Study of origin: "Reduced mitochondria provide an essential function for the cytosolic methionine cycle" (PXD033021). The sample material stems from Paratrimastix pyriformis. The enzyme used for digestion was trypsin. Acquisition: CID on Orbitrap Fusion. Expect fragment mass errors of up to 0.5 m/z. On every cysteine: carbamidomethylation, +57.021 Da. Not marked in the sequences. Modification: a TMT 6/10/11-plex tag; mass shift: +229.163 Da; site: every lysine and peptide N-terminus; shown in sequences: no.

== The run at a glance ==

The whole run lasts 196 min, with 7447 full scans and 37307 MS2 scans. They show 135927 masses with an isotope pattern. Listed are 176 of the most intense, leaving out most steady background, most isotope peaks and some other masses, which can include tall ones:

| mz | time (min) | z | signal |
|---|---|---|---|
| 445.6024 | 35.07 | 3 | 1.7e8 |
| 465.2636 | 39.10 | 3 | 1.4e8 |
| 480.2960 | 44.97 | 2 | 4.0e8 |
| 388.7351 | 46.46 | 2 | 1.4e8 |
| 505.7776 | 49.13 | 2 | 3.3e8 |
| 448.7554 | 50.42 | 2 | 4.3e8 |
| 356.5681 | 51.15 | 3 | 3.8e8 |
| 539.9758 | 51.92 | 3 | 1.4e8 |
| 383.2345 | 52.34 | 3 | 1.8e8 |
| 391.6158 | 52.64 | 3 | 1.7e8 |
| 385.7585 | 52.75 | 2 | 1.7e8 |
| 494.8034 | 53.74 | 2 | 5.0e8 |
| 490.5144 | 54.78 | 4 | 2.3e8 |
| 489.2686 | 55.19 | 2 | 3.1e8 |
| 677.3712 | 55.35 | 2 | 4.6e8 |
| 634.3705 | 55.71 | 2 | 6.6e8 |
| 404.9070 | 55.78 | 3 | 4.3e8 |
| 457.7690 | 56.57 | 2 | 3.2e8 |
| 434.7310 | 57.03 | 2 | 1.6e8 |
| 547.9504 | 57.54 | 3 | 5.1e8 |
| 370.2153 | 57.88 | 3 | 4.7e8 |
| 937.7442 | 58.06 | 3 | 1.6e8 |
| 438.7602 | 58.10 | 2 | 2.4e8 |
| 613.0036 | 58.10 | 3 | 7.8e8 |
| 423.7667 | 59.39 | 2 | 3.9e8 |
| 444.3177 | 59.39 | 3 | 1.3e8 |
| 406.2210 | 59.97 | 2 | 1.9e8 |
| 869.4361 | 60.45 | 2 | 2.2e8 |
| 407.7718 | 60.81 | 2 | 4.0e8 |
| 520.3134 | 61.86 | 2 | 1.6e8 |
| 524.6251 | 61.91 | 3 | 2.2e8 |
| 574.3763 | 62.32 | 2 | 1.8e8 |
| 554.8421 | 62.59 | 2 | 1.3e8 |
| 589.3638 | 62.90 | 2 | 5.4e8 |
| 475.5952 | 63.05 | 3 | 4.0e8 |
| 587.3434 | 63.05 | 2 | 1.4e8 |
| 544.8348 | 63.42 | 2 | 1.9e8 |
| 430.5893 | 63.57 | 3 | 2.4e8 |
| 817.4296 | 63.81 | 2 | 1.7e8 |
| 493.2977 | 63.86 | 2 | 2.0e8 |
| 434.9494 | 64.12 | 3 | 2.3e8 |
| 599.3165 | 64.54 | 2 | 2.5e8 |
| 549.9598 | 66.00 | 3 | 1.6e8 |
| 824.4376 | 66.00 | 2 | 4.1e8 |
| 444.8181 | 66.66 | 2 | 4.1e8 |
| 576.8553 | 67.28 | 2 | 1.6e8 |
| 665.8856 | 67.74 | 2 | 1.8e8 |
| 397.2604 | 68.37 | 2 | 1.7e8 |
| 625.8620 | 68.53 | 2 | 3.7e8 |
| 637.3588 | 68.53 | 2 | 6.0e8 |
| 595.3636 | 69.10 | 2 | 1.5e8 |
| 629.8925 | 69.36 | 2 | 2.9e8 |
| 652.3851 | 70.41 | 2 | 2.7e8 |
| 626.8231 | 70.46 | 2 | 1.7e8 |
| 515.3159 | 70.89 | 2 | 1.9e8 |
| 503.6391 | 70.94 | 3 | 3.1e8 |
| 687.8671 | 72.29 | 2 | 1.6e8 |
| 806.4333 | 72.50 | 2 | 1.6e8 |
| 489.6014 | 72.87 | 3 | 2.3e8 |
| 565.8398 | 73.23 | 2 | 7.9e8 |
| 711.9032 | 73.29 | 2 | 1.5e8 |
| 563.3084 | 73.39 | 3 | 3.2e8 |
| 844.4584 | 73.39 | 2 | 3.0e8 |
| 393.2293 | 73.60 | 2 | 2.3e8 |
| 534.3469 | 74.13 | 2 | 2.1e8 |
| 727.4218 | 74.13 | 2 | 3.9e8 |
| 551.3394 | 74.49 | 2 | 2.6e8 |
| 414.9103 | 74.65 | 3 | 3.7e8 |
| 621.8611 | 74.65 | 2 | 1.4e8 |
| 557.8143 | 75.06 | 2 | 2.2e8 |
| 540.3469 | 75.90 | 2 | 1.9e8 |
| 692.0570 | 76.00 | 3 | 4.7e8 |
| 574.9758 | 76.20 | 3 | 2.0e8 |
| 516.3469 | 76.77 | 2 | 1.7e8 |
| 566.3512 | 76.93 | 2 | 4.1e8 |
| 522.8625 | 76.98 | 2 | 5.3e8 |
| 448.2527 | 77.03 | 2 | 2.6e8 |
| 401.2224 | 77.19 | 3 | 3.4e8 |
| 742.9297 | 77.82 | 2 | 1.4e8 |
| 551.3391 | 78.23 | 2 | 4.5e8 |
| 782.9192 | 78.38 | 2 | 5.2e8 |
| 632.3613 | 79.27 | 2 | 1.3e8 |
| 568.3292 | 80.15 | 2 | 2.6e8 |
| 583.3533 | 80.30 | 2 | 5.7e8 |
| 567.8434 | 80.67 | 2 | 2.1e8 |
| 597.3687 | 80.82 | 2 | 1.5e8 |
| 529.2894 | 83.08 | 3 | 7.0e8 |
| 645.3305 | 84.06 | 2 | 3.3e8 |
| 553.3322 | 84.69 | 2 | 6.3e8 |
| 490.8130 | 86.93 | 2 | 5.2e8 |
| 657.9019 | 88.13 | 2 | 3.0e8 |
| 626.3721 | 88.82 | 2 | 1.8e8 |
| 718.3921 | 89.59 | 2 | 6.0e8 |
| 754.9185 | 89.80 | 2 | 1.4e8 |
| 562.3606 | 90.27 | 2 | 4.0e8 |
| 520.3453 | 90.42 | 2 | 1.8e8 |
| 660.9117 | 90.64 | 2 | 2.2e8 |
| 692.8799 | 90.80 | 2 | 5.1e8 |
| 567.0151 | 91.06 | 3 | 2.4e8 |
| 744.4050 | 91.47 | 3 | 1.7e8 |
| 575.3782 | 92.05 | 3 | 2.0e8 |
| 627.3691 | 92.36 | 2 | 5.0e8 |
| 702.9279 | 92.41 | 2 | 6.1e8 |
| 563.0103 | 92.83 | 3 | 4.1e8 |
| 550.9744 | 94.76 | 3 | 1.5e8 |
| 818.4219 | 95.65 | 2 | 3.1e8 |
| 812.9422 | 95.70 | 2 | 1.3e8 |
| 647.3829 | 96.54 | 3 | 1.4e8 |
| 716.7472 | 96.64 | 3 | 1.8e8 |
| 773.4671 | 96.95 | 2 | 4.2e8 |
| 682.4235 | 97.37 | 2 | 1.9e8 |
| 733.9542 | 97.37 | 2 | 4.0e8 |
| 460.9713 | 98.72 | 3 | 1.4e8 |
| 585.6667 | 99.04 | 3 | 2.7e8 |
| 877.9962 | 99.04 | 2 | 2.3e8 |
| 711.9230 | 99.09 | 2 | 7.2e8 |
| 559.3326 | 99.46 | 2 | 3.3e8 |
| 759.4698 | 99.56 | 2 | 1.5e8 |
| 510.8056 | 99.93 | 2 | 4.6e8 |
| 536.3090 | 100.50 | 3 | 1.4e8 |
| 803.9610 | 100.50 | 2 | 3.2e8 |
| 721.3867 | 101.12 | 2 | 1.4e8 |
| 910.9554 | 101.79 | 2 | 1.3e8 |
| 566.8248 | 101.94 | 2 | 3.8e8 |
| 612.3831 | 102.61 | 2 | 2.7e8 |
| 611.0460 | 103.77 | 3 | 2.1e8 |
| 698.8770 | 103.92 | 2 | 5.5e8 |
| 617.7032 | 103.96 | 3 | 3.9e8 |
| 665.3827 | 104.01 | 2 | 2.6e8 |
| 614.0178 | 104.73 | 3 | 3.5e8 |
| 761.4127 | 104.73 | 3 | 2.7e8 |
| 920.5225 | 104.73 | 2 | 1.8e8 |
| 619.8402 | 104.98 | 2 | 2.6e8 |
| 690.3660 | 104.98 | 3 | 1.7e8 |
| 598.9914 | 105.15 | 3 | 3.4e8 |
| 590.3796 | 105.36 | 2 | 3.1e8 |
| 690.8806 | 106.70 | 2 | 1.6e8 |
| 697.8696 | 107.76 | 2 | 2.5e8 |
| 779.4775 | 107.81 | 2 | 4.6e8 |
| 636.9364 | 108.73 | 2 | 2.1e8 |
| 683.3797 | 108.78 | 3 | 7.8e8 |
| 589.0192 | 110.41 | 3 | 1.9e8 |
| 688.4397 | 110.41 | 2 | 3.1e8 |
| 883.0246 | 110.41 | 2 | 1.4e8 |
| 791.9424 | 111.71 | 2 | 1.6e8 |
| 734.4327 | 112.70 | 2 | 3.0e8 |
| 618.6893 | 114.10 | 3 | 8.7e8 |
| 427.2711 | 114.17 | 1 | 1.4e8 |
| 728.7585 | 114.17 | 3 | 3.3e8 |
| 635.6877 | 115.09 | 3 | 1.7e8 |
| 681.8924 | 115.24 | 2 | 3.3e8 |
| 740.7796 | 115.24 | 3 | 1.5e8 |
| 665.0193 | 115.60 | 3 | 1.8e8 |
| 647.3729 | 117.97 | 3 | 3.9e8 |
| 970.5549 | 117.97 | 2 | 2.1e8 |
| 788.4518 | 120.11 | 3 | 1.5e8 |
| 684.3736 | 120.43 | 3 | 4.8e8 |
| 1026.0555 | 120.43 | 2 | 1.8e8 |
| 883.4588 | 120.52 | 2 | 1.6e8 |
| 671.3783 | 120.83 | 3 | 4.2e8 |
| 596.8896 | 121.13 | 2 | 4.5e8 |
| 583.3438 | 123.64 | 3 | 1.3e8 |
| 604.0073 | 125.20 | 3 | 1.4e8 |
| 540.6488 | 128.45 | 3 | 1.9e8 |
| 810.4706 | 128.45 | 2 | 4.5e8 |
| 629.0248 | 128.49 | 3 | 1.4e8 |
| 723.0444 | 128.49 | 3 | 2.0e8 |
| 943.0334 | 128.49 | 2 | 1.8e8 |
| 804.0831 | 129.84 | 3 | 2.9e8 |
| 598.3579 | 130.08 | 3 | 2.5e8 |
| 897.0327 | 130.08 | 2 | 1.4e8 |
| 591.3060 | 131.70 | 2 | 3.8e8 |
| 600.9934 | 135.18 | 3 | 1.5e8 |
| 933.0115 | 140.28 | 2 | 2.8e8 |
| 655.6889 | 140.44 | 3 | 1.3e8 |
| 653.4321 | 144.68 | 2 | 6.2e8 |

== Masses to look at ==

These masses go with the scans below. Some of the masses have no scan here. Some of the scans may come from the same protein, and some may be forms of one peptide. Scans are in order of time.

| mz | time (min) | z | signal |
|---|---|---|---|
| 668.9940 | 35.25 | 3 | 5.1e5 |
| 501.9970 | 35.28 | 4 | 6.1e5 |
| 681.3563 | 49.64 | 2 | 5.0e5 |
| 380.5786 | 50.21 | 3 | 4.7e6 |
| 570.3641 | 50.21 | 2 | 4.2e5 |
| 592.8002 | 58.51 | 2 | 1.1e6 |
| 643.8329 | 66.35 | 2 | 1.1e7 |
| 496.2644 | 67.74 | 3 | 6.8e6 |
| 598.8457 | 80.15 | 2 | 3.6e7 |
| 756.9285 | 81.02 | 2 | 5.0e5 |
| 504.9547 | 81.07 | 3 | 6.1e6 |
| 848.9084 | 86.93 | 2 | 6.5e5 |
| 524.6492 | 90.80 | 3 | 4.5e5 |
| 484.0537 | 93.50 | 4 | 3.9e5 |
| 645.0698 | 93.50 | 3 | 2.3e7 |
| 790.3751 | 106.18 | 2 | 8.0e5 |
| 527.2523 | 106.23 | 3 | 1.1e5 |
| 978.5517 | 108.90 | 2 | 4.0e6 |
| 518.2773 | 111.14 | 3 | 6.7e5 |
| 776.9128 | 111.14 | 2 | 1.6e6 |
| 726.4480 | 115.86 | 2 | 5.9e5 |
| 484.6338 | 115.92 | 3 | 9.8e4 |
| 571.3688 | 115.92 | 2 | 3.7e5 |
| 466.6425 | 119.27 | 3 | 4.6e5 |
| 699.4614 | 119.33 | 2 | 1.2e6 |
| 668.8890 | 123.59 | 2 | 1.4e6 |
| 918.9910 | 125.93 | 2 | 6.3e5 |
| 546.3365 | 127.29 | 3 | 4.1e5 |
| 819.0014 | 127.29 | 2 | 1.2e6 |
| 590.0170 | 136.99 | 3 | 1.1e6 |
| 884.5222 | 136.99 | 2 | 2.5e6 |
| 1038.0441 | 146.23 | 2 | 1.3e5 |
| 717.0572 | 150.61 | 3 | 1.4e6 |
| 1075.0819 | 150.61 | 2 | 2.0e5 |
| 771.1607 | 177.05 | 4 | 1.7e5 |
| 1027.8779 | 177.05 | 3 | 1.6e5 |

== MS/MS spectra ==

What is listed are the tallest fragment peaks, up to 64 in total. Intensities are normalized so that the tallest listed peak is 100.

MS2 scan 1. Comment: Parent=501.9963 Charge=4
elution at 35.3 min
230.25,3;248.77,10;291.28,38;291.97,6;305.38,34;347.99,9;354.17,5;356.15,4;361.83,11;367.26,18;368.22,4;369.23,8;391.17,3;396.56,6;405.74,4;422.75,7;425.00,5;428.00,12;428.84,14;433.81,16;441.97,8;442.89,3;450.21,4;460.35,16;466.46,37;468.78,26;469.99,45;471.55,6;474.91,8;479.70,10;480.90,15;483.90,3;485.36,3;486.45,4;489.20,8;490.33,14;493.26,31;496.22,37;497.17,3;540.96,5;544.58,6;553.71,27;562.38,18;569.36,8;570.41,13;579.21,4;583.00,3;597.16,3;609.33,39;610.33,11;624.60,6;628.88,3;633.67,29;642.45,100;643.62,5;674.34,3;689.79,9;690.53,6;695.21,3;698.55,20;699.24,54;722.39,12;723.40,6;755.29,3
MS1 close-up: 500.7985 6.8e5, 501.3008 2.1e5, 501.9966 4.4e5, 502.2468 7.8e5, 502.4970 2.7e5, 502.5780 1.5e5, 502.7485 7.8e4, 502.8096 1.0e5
Fragment matches: y3 at 369.23, y5 at 569.36, y7 2+ at 433.81, y9 2+ at 562.38, y10 2+ at 642.45, y10 3+ at 428.84, y11 2+ at 699.24, y11 3+ at 466.46, y12 2+ at 755.29, b1 at 367.26, b2 at 496.22, b2 2+ at 248.77, b3 at 609.33, b3 2+ at 305.38, b4 at 722.39, b4 2+ at 361.83, b7 2+ at 570.41, b9 3+ at 479.70, b1 M+1 at 368.22, b2 M+1 at 497.17, b3 M+1 at 610.33, b4 M+1 at 723.40
Best hit: HEIICQECHTVHGR, 98%
Source protein: Ubiquitin carboxyl-terminal hydrolase 47 (PAPYR_2406, A0ABQ8UQC4)

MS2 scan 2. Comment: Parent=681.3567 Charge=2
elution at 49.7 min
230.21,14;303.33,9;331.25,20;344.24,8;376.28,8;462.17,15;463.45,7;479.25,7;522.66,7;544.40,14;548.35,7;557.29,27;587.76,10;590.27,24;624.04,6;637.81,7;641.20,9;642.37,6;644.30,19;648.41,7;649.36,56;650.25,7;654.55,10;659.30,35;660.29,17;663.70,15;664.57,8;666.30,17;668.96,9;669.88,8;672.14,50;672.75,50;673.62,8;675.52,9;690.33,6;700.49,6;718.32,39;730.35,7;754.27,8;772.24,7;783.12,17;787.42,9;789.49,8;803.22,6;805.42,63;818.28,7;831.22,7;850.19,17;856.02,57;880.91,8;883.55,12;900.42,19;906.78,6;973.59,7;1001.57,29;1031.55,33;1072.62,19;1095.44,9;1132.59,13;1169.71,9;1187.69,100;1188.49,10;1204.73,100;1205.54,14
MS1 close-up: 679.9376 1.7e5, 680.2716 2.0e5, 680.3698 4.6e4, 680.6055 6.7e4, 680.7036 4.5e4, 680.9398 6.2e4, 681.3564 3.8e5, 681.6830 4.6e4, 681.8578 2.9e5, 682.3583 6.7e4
Fragment matches: y5 at 557.29, y6 at 644.30, y7 at 772.24, y8 at 900.42, y9 at 1031.55, b1 at 331.25, b2 at 462.17, b3 at 590.27, b4 at 718.32, b5 at 805.42, b7 at 1001.57, b8 at 1072.62, b9 at 1187.69, y3-NH3 at 344.24, b4-H2O at 700.49, b5-H2O at 787.42, a1 at 303.33, a4 at 690.33, a7 at 973.59, parent-H2O 2+ at 672.14
Best hit: TMQQSPVADR, 99%
Source protein: Uncharacterized protein (PAPYR_8951, A0ABQ8UE93)

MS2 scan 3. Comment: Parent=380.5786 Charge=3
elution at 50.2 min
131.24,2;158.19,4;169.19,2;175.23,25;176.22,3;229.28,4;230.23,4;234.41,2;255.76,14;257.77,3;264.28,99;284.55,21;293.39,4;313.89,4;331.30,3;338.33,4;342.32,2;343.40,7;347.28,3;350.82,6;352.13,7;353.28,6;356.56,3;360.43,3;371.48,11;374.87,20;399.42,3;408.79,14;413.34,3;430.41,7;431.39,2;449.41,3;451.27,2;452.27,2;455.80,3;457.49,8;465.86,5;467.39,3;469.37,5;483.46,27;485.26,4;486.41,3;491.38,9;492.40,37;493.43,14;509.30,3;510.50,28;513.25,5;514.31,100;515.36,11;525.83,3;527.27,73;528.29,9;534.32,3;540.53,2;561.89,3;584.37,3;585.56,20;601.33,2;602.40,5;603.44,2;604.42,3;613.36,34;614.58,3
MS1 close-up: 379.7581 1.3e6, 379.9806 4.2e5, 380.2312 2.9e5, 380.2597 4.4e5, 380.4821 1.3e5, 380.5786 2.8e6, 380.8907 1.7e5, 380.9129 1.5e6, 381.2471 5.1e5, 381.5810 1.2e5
Fragment matches: y1 at 175.23, y2 at 331.30, y3 at 430.41, y4 at 527.27, y4 2+ at 264.28, b1 at 343.40, b2 at 457.49, b3 at 514.31, b4 at 613.36, b7 2+ at 483.46, parent-H2O 3+ at 374.87, y3 M+1 at 431.39, b3 M+1 at 515.36, y4 M+1 at 528.29
Best hit: LNGVPVRR, 99%
Source protein: 60S ribosomal protein L6-B (PAPYR_9642, A0ABQ8UDH0)

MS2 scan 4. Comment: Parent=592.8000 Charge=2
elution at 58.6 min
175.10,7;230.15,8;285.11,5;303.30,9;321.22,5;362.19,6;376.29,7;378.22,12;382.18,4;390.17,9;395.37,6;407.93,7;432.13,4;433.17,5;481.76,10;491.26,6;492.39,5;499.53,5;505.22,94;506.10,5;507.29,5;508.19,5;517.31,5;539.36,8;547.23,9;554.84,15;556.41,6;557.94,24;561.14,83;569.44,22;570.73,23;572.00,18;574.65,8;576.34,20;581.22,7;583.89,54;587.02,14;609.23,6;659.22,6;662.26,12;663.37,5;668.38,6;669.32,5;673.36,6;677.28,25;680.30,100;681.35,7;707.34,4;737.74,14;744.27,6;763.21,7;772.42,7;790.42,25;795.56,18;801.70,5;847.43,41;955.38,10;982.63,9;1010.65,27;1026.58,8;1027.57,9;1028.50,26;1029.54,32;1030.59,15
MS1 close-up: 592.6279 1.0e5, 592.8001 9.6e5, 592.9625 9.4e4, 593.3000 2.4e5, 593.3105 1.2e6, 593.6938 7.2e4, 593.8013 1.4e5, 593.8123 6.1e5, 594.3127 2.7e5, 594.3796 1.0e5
Fragment matches: y1 at 175.10, y3 at 395.37, y4 at 508.19, y5 at 609.23, y6 at 680.30, y7 at 795.56, b1 at 390.17, b2 at 505.22, b3 at 576.34, b4 at 677.28, b5 at 790.42, b6 at 847.43, b7 at 1010.65, y2-NH3 at 321.22, y3-NH3 at 378.22, y4-NH3 at 491.26, b4-H2O at 659.22, b5-H2O at 772.42, a1 at 362.19, parent-H2O 2+ at 583.89, b2 M+1 at 506.10, y6 M+1 at 681.35
Best hit: CDATLGYR, 99%
Source protein: Ubiquitin carboxyl-terminal hydrolase 47 (PAPYR_2406, A0ABQ8UQC4)

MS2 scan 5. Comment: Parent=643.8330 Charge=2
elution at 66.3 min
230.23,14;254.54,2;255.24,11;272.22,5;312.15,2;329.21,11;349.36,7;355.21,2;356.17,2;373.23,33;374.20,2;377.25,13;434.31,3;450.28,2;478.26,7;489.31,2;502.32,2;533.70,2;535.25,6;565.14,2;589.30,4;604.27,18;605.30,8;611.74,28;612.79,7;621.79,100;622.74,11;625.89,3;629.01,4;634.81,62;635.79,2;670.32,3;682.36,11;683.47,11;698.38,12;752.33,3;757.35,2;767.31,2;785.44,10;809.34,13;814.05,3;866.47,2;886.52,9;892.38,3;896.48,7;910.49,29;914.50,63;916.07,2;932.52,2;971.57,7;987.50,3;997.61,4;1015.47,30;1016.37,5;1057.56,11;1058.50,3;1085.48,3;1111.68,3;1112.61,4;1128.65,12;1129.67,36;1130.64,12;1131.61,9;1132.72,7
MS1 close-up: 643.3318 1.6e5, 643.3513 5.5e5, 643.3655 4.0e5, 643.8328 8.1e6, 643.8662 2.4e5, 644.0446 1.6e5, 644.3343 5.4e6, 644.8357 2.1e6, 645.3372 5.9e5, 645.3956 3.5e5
Fragment matches: y2 at 272.22, y3 at 373.23, y5 at 589.30, y6 at 752.33, y7 at 809.34, y8 at 910.49, b1 at 377.25, b2 at 478.26, b3 at 535.25, b4 at 698.38, b5 at 785.44, b6 at 914.50, b7 at 1015.47, b8 at 1112.61, y2-NH3 at 255.24, y3-H2O at 355.21, y3-NH3 at 356.17, y8-H2O at 892.38, b5-H2O at 767.31, b6-H2O at 896.48, b7-H2O at 997.61, a1 at 349.36, a2 at 450.28, a7 at 987.50, parent-H2O 2+ at 634.81, y3 M+1 at 374.20, b7 M+1 at 1016.37
Best hit: FTGYSETPR, 99%
Source protein: Uncharacterized protein (PAPYR_2357, A0ABQ8UQ68)

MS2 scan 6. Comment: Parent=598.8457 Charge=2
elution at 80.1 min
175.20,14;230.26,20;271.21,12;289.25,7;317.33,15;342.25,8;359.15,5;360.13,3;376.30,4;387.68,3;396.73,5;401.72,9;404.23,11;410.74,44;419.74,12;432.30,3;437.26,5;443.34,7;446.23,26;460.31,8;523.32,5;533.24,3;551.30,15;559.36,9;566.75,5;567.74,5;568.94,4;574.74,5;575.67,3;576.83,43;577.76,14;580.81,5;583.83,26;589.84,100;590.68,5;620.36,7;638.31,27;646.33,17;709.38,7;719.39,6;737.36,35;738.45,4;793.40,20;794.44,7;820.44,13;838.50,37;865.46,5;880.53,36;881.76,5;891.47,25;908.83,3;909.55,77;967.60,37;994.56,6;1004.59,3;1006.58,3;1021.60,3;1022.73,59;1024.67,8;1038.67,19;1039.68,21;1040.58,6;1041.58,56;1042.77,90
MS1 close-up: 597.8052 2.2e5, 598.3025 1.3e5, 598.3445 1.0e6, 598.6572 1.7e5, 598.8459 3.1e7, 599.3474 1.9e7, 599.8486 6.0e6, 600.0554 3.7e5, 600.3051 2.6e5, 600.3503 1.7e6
Fragment matches: y1 at 175.20, y3 at 359.15, y4 at 460.31, y5 at 559.36, y6 at 646.33, y7 at 793.40, y8 at 880.53, b1 at 317.33, b2 at 404.23, b3 at 551.30, b4 at 638.31, b5 at 737.36, b6 at 838.50, b7 at 909.55, b8 at 1022.73, y3-NH3 at 342.25, y4-NH3 at 443.34, b3-H2O at 533.24, b4-H2O at 620.36, b5-H2O at 719.39, b6-H2O at 820.44, b7-H2O at 891.47, b8-H2O at 1004.59, a1 at 289.25, a2 at 376.30, a3 at 523.32, y2-NH3 or y5-H2O 2+ at 271.21, parent-H2O 2+ at 589.84, b5 M+1 at 738.45, y7 M+1 at 794.44
Best hit: SSFSVTAIR, 99%
Source protein: 60S ribosomal protein L6-B (PAPYR_9642, A0ABQ8UDH0)

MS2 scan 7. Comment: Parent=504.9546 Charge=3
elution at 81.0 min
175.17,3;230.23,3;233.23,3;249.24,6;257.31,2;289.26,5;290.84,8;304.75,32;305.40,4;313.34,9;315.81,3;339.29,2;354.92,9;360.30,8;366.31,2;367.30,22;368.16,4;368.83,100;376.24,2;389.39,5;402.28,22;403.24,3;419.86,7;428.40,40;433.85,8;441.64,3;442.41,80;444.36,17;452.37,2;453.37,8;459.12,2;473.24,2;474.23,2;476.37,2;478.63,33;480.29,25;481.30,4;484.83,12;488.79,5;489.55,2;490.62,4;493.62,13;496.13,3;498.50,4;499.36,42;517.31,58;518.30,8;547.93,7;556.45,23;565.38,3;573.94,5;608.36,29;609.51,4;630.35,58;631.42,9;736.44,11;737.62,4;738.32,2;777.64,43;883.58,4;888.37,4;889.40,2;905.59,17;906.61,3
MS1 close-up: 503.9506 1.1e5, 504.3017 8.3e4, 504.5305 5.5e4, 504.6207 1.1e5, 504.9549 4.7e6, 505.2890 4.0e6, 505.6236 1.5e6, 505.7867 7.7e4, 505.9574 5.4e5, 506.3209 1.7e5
Fragment matches: y1 at 175.17, y2 at 289.26, y3 at 402.28, y4 at 517.31, y5 at 630.35, y5 2+ at 315.81, y6 at 777.64, y6 2+ at 389.39, y7 at 905.59, y7 2+ at 453.37, y9 2+ at 573.94, b1 at 367.30, b2 at 480.29, b3 at 608.36, b3 2+ at 304.75, b4 at 736.44, b4 2+ at 368.83, b5 at 883.58, b5 2+ at 442.41, b7 2+ at 556.45, y7-H2O 2+ at 444.36, a1 at 339.29, a2 at 452.37, b1 M+1 at 368.16, y3 M+1 at 403.24, b2 M+1 at 481.30, y4 M+1 at 518.30, b3 M+1 at 609.51, y5 M+1 at 631.42, b4 M+1 at 737.62, y7 M+1 at 906.61
Best hit: HIQQFIDINR, 99%
Source protein: ABC transporter F family member 3 (PAPYR_3759, A0ABQ8UMK5)

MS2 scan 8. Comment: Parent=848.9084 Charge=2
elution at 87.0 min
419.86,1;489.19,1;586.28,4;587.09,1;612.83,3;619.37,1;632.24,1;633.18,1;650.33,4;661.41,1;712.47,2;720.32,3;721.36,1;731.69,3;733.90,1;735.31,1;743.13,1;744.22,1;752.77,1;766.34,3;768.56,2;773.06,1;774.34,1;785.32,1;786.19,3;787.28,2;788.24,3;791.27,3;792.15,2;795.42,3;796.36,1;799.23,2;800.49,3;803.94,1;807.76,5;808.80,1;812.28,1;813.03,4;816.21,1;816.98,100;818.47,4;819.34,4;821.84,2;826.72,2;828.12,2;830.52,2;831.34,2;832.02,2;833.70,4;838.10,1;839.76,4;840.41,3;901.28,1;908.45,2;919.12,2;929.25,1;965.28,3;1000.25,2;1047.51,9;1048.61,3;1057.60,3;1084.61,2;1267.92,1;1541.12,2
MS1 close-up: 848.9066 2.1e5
Fragment matches: y5 at 650.33, y8 at 965.28, b5 at 819.34, b7 at 1047.51, a5 at 791.27, b7 M+1 at 1048.61
Best hit: MEEISLDQM(ox)EAR, 90%
Source protein: ABC transporter F family member 3 (PAPYR_3759, A0ABQ8UMK5)

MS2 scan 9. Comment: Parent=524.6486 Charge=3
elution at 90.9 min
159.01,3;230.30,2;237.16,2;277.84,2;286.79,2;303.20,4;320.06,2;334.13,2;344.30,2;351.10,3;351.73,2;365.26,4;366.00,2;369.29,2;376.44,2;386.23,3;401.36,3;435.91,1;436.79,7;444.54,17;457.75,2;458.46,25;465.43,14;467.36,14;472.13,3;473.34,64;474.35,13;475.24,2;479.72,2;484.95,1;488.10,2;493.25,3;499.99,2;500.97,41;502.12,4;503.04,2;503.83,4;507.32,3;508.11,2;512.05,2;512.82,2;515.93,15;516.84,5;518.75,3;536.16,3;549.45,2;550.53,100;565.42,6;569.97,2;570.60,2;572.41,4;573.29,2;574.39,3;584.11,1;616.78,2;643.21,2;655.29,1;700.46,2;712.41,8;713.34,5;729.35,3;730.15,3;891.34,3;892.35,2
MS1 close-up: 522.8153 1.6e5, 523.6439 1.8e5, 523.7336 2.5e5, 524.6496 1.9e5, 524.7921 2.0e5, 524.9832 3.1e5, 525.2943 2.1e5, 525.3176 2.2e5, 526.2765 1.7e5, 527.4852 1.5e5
Fragment matches: y2 at 473.34, y3 at 572.41, y5 at 700.46, y6 2+ at 386.23, b7 2+ at 401.36, b8 2+ at 436.79, b9 2+ at 465.43, b10 2+ at 500.97, b11 2+ at 550.53, b6-H2O at 712.41, y3 M+1 at 573.29, b6-H2O M+1 at 713.34
Best hit: IMGAAGAAGAVPK, 99%
Source protein: RNA helicase (PAPYR_739, A0ABQ8UYT1)

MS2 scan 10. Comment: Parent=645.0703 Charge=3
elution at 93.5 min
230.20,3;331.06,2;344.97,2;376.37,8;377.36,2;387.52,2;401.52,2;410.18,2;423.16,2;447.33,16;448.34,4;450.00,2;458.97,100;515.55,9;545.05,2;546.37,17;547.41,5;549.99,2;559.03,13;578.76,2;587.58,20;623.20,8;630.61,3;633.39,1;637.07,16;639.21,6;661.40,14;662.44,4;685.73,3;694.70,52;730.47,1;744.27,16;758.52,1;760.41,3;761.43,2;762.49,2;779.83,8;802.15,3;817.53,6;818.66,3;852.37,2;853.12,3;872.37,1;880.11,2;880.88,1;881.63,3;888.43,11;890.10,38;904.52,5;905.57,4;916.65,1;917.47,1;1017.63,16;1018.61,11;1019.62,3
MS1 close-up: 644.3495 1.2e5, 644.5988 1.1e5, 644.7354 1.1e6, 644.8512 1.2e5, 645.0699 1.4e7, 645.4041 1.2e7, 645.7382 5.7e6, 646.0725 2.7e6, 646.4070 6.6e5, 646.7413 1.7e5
Fragment matches: y1 at 376.37, y2 at 447.33, y3 at 546.37, y4 at 661.40, y5 at 760.41, y6 at 817.53, y7 at 904.52, y8 at 1017.63, y10 2+ at 623.20, y11 2+ at 802.15, b3 2+ at 401.52, b4 at 916.65, b4 2+ at 458.97, b5 2+ at 515.55, b6 2+ at 559.03, b7 2+ at 587.58, b8 2+ at 637.07, b9 2+ at 694.70, b10 2+ at 744.27, parent-H2O 3+ at 639.21, y1 M+1 at 377.36, y2 M+1 at 448.34, y3 M+1 at 547.41, y4 M+1 at 662.44, y6 M+1 at 818.66, y7 M+1 at 905.57, y8 M+1 at 1018.61
Best hit: TKIDISGVDVAK, 99%
Source protein: 60S ribosomal protein L6-B (PAPYR_9642, A0ABQ8UDH0)

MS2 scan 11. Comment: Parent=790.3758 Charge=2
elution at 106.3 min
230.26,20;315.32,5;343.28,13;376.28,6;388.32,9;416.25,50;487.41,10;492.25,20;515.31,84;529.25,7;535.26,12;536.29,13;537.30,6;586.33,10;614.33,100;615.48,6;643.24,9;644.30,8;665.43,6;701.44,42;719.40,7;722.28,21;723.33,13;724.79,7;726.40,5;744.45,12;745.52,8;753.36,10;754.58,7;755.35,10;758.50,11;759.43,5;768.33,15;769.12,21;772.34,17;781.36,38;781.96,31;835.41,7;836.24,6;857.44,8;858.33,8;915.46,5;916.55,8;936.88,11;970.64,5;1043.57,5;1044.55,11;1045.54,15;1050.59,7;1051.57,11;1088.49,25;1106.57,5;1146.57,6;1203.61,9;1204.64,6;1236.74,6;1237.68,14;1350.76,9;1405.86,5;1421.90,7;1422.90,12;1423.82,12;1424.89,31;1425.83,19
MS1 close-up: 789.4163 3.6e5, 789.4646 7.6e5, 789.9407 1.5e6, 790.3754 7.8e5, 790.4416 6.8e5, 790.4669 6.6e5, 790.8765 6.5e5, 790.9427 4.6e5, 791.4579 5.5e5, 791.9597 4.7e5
Fragment matches: y4 at 535.26, y8 at 1088.49, y9 at 1203.61, b2 at 492.25, b4 at 753.36, b5 at 916.55, b6 at 1045.54, b7 at 1146.57, b9 at 1405.86, y3-H2O at 416.25, parent-H2O 2+ at 781.36, y9 M+1 at 1204.64
Best hit: FDFNYETMQR, 99%
Source protein: Ubiquitin carboxyl-terminal hydrolase 47 (PAPYR_2406, A0ABQ8UQC4)

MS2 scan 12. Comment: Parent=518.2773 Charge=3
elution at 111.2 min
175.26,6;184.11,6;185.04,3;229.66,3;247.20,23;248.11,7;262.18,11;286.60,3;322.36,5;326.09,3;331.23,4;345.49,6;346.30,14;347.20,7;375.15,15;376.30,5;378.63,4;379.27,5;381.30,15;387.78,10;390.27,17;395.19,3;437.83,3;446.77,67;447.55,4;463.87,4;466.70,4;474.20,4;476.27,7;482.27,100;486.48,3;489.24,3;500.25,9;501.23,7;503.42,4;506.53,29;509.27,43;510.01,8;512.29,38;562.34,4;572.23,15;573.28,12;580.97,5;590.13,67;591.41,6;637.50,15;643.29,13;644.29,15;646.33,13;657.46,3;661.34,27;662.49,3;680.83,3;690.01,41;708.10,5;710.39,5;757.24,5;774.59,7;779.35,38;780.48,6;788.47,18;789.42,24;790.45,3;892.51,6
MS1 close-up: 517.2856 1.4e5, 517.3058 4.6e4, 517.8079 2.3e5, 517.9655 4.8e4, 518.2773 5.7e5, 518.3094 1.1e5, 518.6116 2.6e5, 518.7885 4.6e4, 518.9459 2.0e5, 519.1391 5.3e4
Fragment matches: y2 at 262.18, y3 at 375.15, y4 at 476.27, y6 at 661.34, y6 2+ at 331.23, y7 2+ at 387.78, y9 2+ at 466.70, b5 at 779.35, b5 2+ at 390.27, b6 at 892.51, b6 2+ at 446.77, b7 2+ at 482.27, b10 2+ at 646.33, b11 2+ at 690.01, y5-H2O at 572.23, y6-H2O at 643.29, y6-NH3 at 644.29, b2-H2O at 474.20, b10-H2O 2+ at 637.50, b9 2+ or y5 at 590.13, parent-H2O 3+ at 512.29, y3 M+1 at 376.30, y6 M+1 at 662.49, b5 M+1 at 780.48
Best hit: DFESALANTISR, 99%
Source protein: Ubiquitin carboxyl-terminal hydrolase 47 (PAPYR_2406, A0ABQ8UQC4)

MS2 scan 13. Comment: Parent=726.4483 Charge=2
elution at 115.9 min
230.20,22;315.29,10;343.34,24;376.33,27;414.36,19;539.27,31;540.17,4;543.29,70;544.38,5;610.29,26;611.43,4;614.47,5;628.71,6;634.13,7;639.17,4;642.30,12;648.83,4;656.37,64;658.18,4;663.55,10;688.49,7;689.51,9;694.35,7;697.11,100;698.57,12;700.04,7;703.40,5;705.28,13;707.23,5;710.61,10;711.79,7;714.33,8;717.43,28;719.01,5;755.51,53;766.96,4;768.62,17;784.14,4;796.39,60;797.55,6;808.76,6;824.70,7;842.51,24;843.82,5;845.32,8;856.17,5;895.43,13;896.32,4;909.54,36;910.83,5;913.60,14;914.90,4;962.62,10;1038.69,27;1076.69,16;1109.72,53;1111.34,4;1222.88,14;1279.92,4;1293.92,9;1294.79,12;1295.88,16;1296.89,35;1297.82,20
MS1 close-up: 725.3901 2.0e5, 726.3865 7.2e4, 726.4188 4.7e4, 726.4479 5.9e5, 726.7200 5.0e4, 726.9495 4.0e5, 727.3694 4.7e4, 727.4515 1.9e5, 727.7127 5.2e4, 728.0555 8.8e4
Fragment matches: y1 at 376.33, y2 at 539.27, y3 at 610.29, y4 at 697.11, y5 at 796.39, y6 at 909.54, y7 at 1038.69, y8 at 1109.72, b1 at 343.34, b2 at 414.36, b3 at 543.29, b4 at 656.37, b5 at 755.51, b6 at 842.51, b7 at 913.60, b8 at 1076.69, b6-H2O at 824.70, b7-H2O at 895.43, a1 at 315.29, parent-H2O 2+ at 717.43, y2 M+1 at 540.17, b3 M+1 at 544.38, y3 M+1 at 611.43, y5 M+1 at 797.55, b7-H2O M+1 at 896.32
Best hit: LAEIVSAYK, 99%
Source protein: U-box domain-containing protein (PAPYR_1634, A0ABQ8US26)

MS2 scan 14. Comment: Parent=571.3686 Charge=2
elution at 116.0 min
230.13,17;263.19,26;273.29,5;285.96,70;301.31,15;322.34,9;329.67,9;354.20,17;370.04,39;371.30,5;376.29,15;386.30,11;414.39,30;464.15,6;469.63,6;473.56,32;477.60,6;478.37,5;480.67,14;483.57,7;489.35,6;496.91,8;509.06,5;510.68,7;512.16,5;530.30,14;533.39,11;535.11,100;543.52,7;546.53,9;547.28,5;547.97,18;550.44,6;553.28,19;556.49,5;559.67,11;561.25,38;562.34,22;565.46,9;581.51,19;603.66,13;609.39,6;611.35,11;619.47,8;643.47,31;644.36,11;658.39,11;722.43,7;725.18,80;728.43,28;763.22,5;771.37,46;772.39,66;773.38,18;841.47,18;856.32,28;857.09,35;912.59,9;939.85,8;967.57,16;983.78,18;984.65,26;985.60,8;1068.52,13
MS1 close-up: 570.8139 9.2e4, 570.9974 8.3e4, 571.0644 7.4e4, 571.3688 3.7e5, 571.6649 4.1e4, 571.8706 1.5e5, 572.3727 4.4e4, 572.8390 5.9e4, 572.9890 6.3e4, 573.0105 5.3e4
Fragment matches: y3 at 371.30, y5 at 581.51, y6 at 728.43, y7 at 841.47, b1 at 301.31, b2 at 414.39, b3 at 561.25, b4 at 658.39, b5 at 771.37, b7 at 967.57, y3-NH3 at 354.20, a1 at 273.29, a2 at 386.30, a3 at 533.39
Best hit: AIFPLPVR, 90%
Source protein: Uncharacterized protein (PAPYR_7158, A0ABQ8UHJ0)

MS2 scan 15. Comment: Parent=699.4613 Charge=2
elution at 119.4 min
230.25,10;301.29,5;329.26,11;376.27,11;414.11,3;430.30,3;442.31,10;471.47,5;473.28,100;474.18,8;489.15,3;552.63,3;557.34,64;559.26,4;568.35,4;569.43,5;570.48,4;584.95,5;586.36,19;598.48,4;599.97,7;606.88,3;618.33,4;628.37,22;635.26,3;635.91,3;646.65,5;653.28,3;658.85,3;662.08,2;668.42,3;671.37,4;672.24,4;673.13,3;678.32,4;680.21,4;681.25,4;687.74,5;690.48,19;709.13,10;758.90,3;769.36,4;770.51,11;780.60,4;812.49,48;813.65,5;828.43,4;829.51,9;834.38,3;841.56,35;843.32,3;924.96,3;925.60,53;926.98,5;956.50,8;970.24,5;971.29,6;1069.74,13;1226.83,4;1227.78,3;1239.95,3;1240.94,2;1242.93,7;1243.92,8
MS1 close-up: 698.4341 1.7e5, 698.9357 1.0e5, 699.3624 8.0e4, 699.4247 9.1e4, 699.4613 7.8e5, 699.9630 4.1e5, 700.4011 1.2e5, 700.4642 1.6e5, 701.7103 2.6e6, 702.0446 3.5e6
Fragment matches: y1 at 376.27, y2 at 473.28, y3 at 586.36, y5 at 770.51, y6 at 841.56, y7 at 956.50, y8 at 1069.74, b1 at 329.26, b2 at 442.31, b3 at 557.34, b4 at 628.37, b6 at 812.49, b7 at 925.60, y3-H2O at 568.35, y3-NH3 at 569.43, a1 at 301.29, parent-H2O 2+ at 690.48, y2 M+1 at 474.18, b6 M+1 at 813.65
Best hit: VLDAALLPK, 99%
Source protein: 60S ribosomal protein L6-B (PAPYR_9642, A0ABQ8UDH0)

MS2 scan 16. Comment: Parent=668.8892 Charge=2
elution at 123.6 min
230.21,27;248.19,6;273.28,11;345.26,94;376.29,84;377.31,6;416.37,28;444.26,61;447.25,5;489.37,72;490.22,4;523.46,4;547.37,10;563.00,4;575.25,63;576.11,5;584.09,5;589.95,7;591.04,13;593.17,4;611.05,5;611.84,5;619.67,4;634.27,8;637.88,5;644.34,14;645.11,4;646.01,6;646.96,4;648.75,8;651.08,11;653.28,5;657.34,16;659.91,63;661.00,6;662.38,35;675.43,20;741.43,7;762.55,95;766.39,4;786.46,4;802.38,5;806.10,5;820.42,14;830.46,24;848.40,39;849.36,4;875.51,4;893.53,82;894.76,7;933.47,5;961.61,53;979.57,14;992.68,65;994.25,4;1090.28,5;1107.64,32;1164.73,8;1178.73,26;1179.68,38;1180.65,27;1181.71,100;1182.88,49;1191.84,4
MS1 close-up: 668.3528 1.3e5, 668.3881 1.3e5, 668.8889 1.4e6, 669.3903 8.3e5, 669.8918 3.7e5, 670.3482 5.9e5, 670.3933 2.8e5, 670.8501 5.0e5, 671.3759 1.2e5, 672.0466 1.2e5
Fragment matches: y1 at 376.29, y2 at 489.37, y3 at 675.43, y4 at 762.55, y5 at 893.53, y5 2+ at 447.25, y6 at 992.68, b1 at 345.26, b2 at 444.26, b3 at 575.25, b4 at 662.38, b5 at 848.40, b6 at 961.61, y3-H2O at 657.34, y5-H2O at 875.51, b4-H2O at 644.34, b5-H2O at 830.46, a2 at 416.37, a3 at 547.37, a5 at 820.42, parent-H2O 2+ at 659.91, y1 M+1 at 377.31, y2 M+1 at 490.22, b3 M+1 at 576.11, b5 M+1 at 849.36
Best hit: DVMSWLK, 99%
Source protein: Regulatory-associated protein of mTOR (PAPYR_663, A0ABQ8V0Q0)

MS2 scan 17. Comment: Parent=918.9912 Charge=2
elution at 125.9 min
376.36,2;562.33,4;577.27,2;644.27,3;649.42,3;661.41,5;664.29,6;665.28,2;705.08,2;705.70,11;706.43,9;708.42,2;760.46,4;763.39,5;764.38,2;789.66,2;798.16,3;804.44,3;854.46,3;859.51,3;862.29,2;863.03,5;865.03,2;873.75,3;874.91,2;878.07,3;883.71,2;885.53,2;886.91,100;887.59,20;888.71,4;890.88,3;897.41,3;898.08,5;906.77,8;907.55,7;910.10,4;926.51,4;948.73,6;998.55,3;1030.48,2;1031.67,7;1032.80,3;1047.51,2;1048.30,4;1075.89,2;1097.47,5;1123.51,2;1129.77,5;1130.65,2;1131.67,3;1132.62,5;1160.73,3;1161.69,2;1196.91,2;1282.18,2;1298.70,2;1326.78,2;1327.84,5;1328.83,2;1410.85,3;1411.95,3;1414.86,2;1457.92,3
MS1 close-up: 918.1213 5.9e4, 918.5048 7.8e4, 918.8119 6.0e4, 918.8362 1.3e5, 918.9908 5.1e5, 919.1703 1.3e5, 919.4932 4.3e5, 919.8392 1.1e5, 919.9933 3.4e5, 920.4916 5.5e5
Fragment matches: -
Best hit: unknown

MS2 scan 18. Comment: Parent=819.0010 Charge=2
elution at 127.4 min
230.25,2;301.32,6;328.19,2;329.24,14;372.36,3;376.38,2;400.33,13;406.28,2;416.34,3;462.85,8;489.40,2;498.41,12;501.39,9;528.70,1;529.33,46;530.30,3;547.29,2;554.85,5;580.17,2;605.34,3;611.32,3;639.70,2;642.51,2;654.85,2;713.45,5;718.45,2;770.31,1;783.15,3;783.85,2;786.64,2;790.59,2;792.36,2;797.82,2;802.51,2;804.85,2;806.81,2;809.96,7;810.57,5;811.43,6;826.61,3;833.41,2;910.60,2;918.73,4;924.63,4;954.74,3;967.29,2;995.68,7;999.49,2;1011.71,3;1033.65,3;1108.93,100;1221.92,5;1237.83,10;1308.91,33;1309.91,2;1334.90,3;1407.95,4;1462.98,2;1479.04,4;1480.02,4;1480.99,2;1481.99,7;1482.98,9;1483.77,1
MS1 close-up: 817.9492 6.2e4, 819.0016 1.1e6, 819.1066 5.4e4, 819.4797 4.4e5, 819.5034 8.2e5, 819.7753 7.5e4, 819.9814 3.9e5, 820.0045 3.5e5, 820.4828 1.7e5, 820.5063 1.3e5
Fragment matches: y4 at 416.34, y6 at 642.51, y7 at 713.45, y8 at 826.61, y9 at 954.74, y10 at 1011.71, y11 at 1108.93, y12 at 1237.83, y13 at 1308.91, b1 at 329.24, b2 at 400.33, b6 at 811.43, b7 at 924.63, b8 at 995.68, b10 at 1221.92, b11 at 1334.90, b13 at 1462.98, a1 at 301.32, a2 at 372.36, a3 at 501.39, b3 or y5 at 529.33, y13 M+1 at 1309.91
Best hit: VAEPGQIAIILAGR, 99%
Source protein: 60S ribosomal protein L6-B (PAPYR_9642, A0ABQ8UDH0)

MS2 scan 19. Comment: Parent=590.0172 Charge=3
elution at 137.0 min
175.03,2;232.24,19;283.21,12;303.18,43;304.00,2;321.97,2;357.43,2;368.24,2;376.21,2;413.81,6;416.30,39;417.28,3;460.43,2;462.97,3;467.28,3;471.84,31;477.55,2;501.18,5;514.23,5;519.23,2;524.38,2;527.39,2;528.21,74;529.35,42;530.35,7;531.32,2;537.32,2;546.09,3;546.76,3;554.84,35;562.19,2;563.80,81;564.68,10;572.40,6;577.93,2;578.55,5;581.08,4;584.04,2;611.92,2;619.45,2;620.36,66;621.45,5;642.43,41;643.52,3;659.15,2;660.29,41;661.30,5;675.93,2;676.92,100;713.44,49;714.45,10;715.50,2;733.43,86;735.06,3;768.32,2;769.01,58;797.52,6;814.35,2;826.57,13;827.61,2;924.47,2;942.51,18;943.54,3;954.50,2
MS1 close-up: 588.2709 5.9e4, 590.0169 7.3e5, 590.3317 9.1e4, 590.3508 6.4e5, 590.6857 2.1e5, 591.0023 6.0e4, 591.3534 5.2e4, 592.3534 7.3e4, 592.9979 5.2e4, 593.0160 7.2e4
Compared with scan 18, this peptide measures about 131.04 Da heavier. Recurring here: scan 18's y4, y6, y7 and y8. Shifted by that mass: scan 18's b1 to 460.43 (b2 here), b6 to 942.51 (b7 here).
Fragment matches: y1 at 175.03, y2 at 232.24, y3 at 303.18, y4 at 416.30, y5 at 529.35, y6 at 642.43, y7 at 713.44, y8 at 826.57, y8 2+ at 413.81, y11 2+ at 554.84, b2 at 460.43, b4 at 660.29, b6 at 814.35, b7 at 942.51, b7 2+ at 471.84, b8 2+ at 528.21, b9 2+ at 563.80, b10 2+ at 620.36, b11 2+ at 676.92, b12 2+ at 733.43, b13 2+ at 769.01, b14 2+ at 797.52, y4 M+1 at 417.28, y5 M+1 at 530.35, y6 M+1 at 643.52, b4 M+1 at 661.30, y7 M+1 at 714.45, y8 M+1 at 827.61, b7 M+1 at 943.54
Best hit: MVAEPGQIAIILAGR, 99%
Source protein: 60S ribosomal protein L6-B (PAPYR_9642, A0ABQ8UDH0)

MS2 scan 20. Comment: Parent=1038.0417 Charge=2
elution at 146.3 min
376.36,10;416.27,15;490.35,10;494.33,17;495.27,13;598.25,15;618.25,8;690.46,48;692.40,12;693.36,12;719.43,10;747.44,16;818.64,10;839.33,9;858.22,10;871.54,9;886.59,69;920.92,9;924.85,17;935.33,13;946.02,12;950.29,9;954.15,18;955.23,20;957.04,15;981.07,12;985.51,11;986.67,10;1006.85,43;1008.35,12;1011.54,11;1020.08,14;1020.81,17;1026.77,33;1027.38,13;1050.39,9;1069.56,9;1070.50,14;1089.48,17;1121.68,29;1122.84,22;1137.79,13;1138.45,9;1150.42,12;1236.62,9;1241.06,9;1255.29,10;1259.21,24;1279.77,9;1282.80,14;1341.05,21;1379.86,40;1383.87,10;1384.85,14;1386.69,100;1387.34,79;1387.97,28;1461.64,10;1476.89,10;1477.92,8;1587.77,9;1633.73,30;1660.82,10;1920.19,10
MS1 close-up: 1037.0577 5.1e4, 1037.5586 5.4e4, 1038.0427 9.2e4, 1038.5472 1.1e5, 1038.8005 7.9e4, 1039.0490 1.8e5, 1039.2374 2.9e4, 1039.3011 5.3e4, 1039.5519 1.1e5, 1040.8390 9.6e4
Fragment matches: y1 at 376.36, y3 at 618.25, y4 at 719.43, y5 at 818.64, y7 at 1006.85, y8 at 1121.68, y9 at 1236.62, y10 at 1383.87, b1 at 416.27, b3 at 692.40, b4 at 839.33, b6 at 1069.56, b7-H2O at 1138.45, y8 M+1 at 1122.84
Best hit: WFEFN(deam)DSTVTEIK, 90%
Source protein: Ubiquitin carboxyl-terminal hydrolase 47 (PAPYR_2406, A0ABQ8UQC4)

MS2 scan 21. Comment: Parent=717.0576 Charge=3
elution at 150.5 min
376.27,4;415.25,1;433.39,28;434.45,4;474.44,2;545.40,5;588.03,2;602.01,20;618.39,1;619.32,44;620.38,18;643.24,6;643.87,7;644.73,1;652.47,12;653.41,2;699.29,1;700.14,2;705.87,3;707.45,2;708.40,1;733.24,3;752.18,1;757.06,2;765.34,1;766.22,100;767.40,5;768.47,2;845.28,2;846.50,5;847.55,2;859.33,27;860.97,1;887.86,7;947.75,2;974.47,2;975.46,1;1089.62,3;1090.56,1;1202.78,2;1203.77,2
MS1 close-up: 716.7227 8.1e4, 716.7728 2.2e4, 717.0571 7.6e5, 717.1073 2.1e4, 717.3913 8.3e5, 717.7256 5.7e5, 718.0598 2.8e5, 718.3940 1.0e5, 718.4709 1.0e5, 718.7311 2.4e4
Fragment matches: y1 at 376.27, y2 at 433.39, y3 at 619.32, y6 at 947.75, b5 at 733.24, b7 at 974.47, b8 at 1089.62, b8 2+ at 545.40, b9 at 1202.78, b9 2+ at 602.01, b12 2+ at 766.22, b14 2+ at 887.86, y9 2+ or b10 2+ at 652.47, b13 2+ or y13 2+ at 859.33, y2 M+1 at 434.45, y3 M+1 at 620.38, b7 M+1 at 975.46, b8 M+1 at 1090.56, b9 M+1 at 1203.77
Best hit: SDDSVLQDITQVWGK, 99%
Source protein: Ubiquitin carboxyl-terminal hydrolase 47 (PAPYR_2406, A0ABQ8UQC4)

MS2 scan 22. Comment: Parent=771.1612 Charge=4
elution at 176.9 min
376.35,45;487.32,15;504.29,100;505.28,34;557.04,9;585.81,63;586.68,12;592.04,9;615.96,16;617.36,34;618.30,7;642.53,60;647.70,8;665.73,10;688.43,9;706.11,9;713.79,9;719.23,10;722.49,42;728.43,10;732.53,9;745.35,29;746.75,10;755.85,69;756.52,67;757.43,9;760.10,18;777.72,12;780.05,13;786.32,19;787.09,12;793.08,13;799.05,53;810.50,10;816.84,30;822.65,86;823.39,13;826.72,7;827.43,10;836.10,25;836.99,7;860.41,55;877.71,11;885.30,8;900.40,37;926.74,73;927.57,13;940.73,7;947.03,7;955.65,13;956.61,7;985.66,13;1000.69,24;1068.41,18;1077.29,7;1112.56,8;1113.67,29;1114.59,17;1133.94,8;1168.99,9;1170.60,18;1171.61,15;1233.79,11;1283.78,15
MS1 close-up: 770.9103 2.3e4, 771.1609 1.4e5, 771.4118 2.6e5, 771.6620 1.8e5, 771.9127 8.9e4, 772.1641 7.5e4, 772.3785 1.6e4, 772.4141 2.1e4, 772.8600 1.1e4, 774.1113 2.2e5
Fragment matches: y1 at 376.35, y2 at 504.29, y3 at 617.36, y4 at 688.43, y5 at 745.35, y6 at 816.84, y10 2+ at 615.96, y11 2+ at 665.73, y14 2+ at 836.10, y15 2+ at 900.40, b5 at 885.30, b6 at 1000.69, b7 at 1113.67, b8 at 1170.60, b9 at 1283.78, b14 2+ at 926.74, b17 2+ at 1077.29, b18 2+ at 1133.94, y2-NH3 at 487.32, y5-NH3 at 728.43, b4 or y12 2+ at 722.49, y2 M+1 at 505.28, y3 M+1 at 618.30, b7 M+1 at 1114.59, b8 M+1 at 1171.61
Best hit: TEDFYDIGLQVQNVGEDLAGALQK, 99%
Source protein: Ubiquitin carboxyl-terminal hydrolase 47 (PAPYR_2406, A0ABQ8UQC4)

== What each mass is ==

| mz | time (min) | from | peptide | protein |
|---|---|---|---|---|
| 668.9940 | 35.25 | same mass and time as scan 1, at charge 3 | HEIICQECHTVHGR | Ubiquitin carboxyl-terminal hydrolase 47 (A0ABQ8UQC4) |
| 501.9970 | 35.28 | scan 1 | HEIICQECHTVHGR | Ubiquitin carboxyl-terminal hydrolase 47 (A0ABQ8UQC4) |
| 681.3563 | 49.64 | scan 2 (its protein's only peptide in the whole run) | TMQQSPVADR | Uncharacterized protein (A0ABQ8UE93) (rests on one peptide) |
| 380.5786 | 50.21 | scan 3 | LNGVPVRR | 60S ribosomal protein L6-B (A0ABQ8UDH0) |
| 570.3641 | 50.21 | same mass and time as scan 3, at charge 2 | LNGVPVRR | 60S ribosomal protein L6-B (A0ABQ8UDH0) |
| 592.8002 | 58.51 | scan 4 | CDATLGYR | Ubiquitin carboxyl-terminal hydrolase 47 (A0ABQ8UQC4) |
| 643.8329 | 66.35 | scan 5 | FTGYSETPR | Uncharacterized protein (A0ABQ8UQ68) |
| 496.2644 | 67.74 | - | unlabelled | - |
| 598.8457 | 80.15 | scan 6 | SSFSVTAIR | 60S ribosomal protein L6-B (A0ABQ8UDH0) |
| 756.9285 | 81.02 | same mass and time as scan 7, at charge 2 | HIQQFIDINR | ABC transporter F family member 3 (A0ABQ8UMK5) |
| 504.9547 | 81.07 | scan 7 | HIQQFIDINR | ABC transporter F family member 3 (A0ABQ8UMK5) |
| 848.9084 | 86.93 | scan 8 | MEEISLDQM(ox)EAR | ABC transporter F family member 3 (A0ABQ8UMK5) |
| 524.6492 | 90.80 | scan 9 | IMGAAGAAGAVPK | RNA helicase (A0ABQ8UYT1) |
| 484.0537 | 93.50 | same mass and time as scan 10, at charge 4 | TKIDISGVDVAK | 60S ribosomal protein L6-B (A0ABQ8UDH0) |
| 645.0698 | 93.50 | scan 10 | TKIDISGVDVAK | 60S ribosomal protein L6-B (A0ABQ8UDH0) |
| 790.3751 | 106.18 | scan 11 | FDFNYETMQR | Ubiquitin carboxyl-terminal hydrolase 47 (A0ABQ8UQC4) |
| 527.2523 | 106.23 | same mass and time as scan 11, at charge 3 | FDFNYETMQR | Ubiquitin carboxyl-terminal hydrolase 47 (A0ABQ8UQC4) |
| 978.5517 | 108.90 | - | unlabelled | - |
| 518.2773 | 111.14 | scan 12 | DFESALANTISR | Ubiquitin carboxyl-terminal hydrolase 47 (A0ABQ8UQC4) |
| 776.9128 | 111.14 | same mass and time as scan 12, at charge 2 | DFESALANTISR | Ubiquitin carboxyl-terminal hydrolase 47 (A0ABQ8UQC4) |
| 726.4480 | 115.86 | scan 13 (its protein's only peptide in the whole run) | LAEIVSAYK | U-box domain-containing protein (A0ABQ8US26) (rests on one peptide) |
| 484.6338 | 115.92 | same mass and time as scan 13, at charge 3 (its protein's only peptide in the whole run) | LAEIVSAYK | U-box domain-containing protein (A0ABQ8US26) (rests on one peptide) |
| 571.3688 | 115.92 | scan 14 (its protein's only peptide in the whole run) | AIFPLPVR | Uncharacterized protein (A0ABQ8UHJ0) (rests on one peptide) |
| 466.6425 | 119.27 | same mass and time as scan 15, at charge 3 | VLDAALLPK | 60S ribosomal protein L6-B (A0ABQ8UDH0) |
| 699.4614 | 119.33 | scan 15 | VLDAALLPK | 60S ribosomal protein L6-B (A0ABQ8UDH0) |
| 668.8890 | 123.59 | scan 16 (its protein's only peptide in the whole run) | DVMSWLK | Regulatory-associated protein of mTOR (A0ABQ8V0Q0) (rests on one peptide) |
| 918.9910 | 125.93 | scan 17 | unlabelled | - |
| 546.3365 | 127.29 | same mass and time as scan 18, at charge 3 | VAEPGQIAIILAGR | 60S ribosomal protein L6-B (A0ABQ8UDH0) |
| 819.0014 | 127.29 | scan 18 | VAEPGQIAIILAGR | 60S ribosomal protein L6-B (A0ABQ8UDH0) |
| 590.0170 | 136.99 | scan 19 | MVAEPGQIAIILAGR | 60S ribosomal protein L6-B (A0ABQ8UDH0) |
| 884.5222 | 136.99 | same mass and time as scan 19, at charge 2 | MVAEPGQIAIILAGR | 60S ribosomal protein L6-B (A0ABQ8UDH0) |
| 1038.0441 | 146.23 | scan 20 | WFEFN(deam)DSTVTEIK | Ubiquitin carboxyl-terminal hydrolase 47 (A0ABQ8UQC4) |
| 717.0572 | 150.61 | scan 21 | SDDSVLQDITQVWGK | Ubiquitin carboxyl-terminal hydrolase 47 (A0ABQ8UQC4) |
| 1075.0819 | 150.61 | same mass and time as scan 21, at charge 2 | SDDSVLQDITQVWGK | Ubiquitin carboxyl-terminal hydrolase 47 (A0ABQ8UQC4) |
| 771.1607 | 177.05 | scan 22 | TEDFYDIGLQVQNVGEDLAGALQK | Ubiquitin carboxyl-terminal hydrolase 47 (A0ABQ8UQC4) |
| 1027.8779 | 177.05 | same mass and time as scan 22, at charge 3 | TEDFYDIGLQVQNVGEDLAGALQK | Ubiquitin carboxyl-terminal hydrolase 47 (A0ABQ8UQC4) |

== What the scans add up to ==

- Scans 1, 4, 11, 12, 20, 21 and 22: 7 peptides of Ubiquitin carboxyl-terminal hydrolase 47 (PAPYR_2406, A0ABQ8UQC4). These scans cover residues 94-105, 171-185, 543-580, 602-609, 624-633 and 695-707 of its 1023 residues.
- Scans 3, 6, 10, 15, 18 and 19: 6 peptides of 60S ribosomal protein L6-B (PAPYR_9642, A0ABQ8UDH0). These scans cover residues 1-15, 40-47, 58-69, 110-118 and 131-139 of its 145 residues.
- Scans 7 and 8: 2 peptides of ABC transporter F family member 3 (PAPYR_3759, A0ABQ8UMK5). These scans cover residues 333-344 and 474-483 of its 754 residues.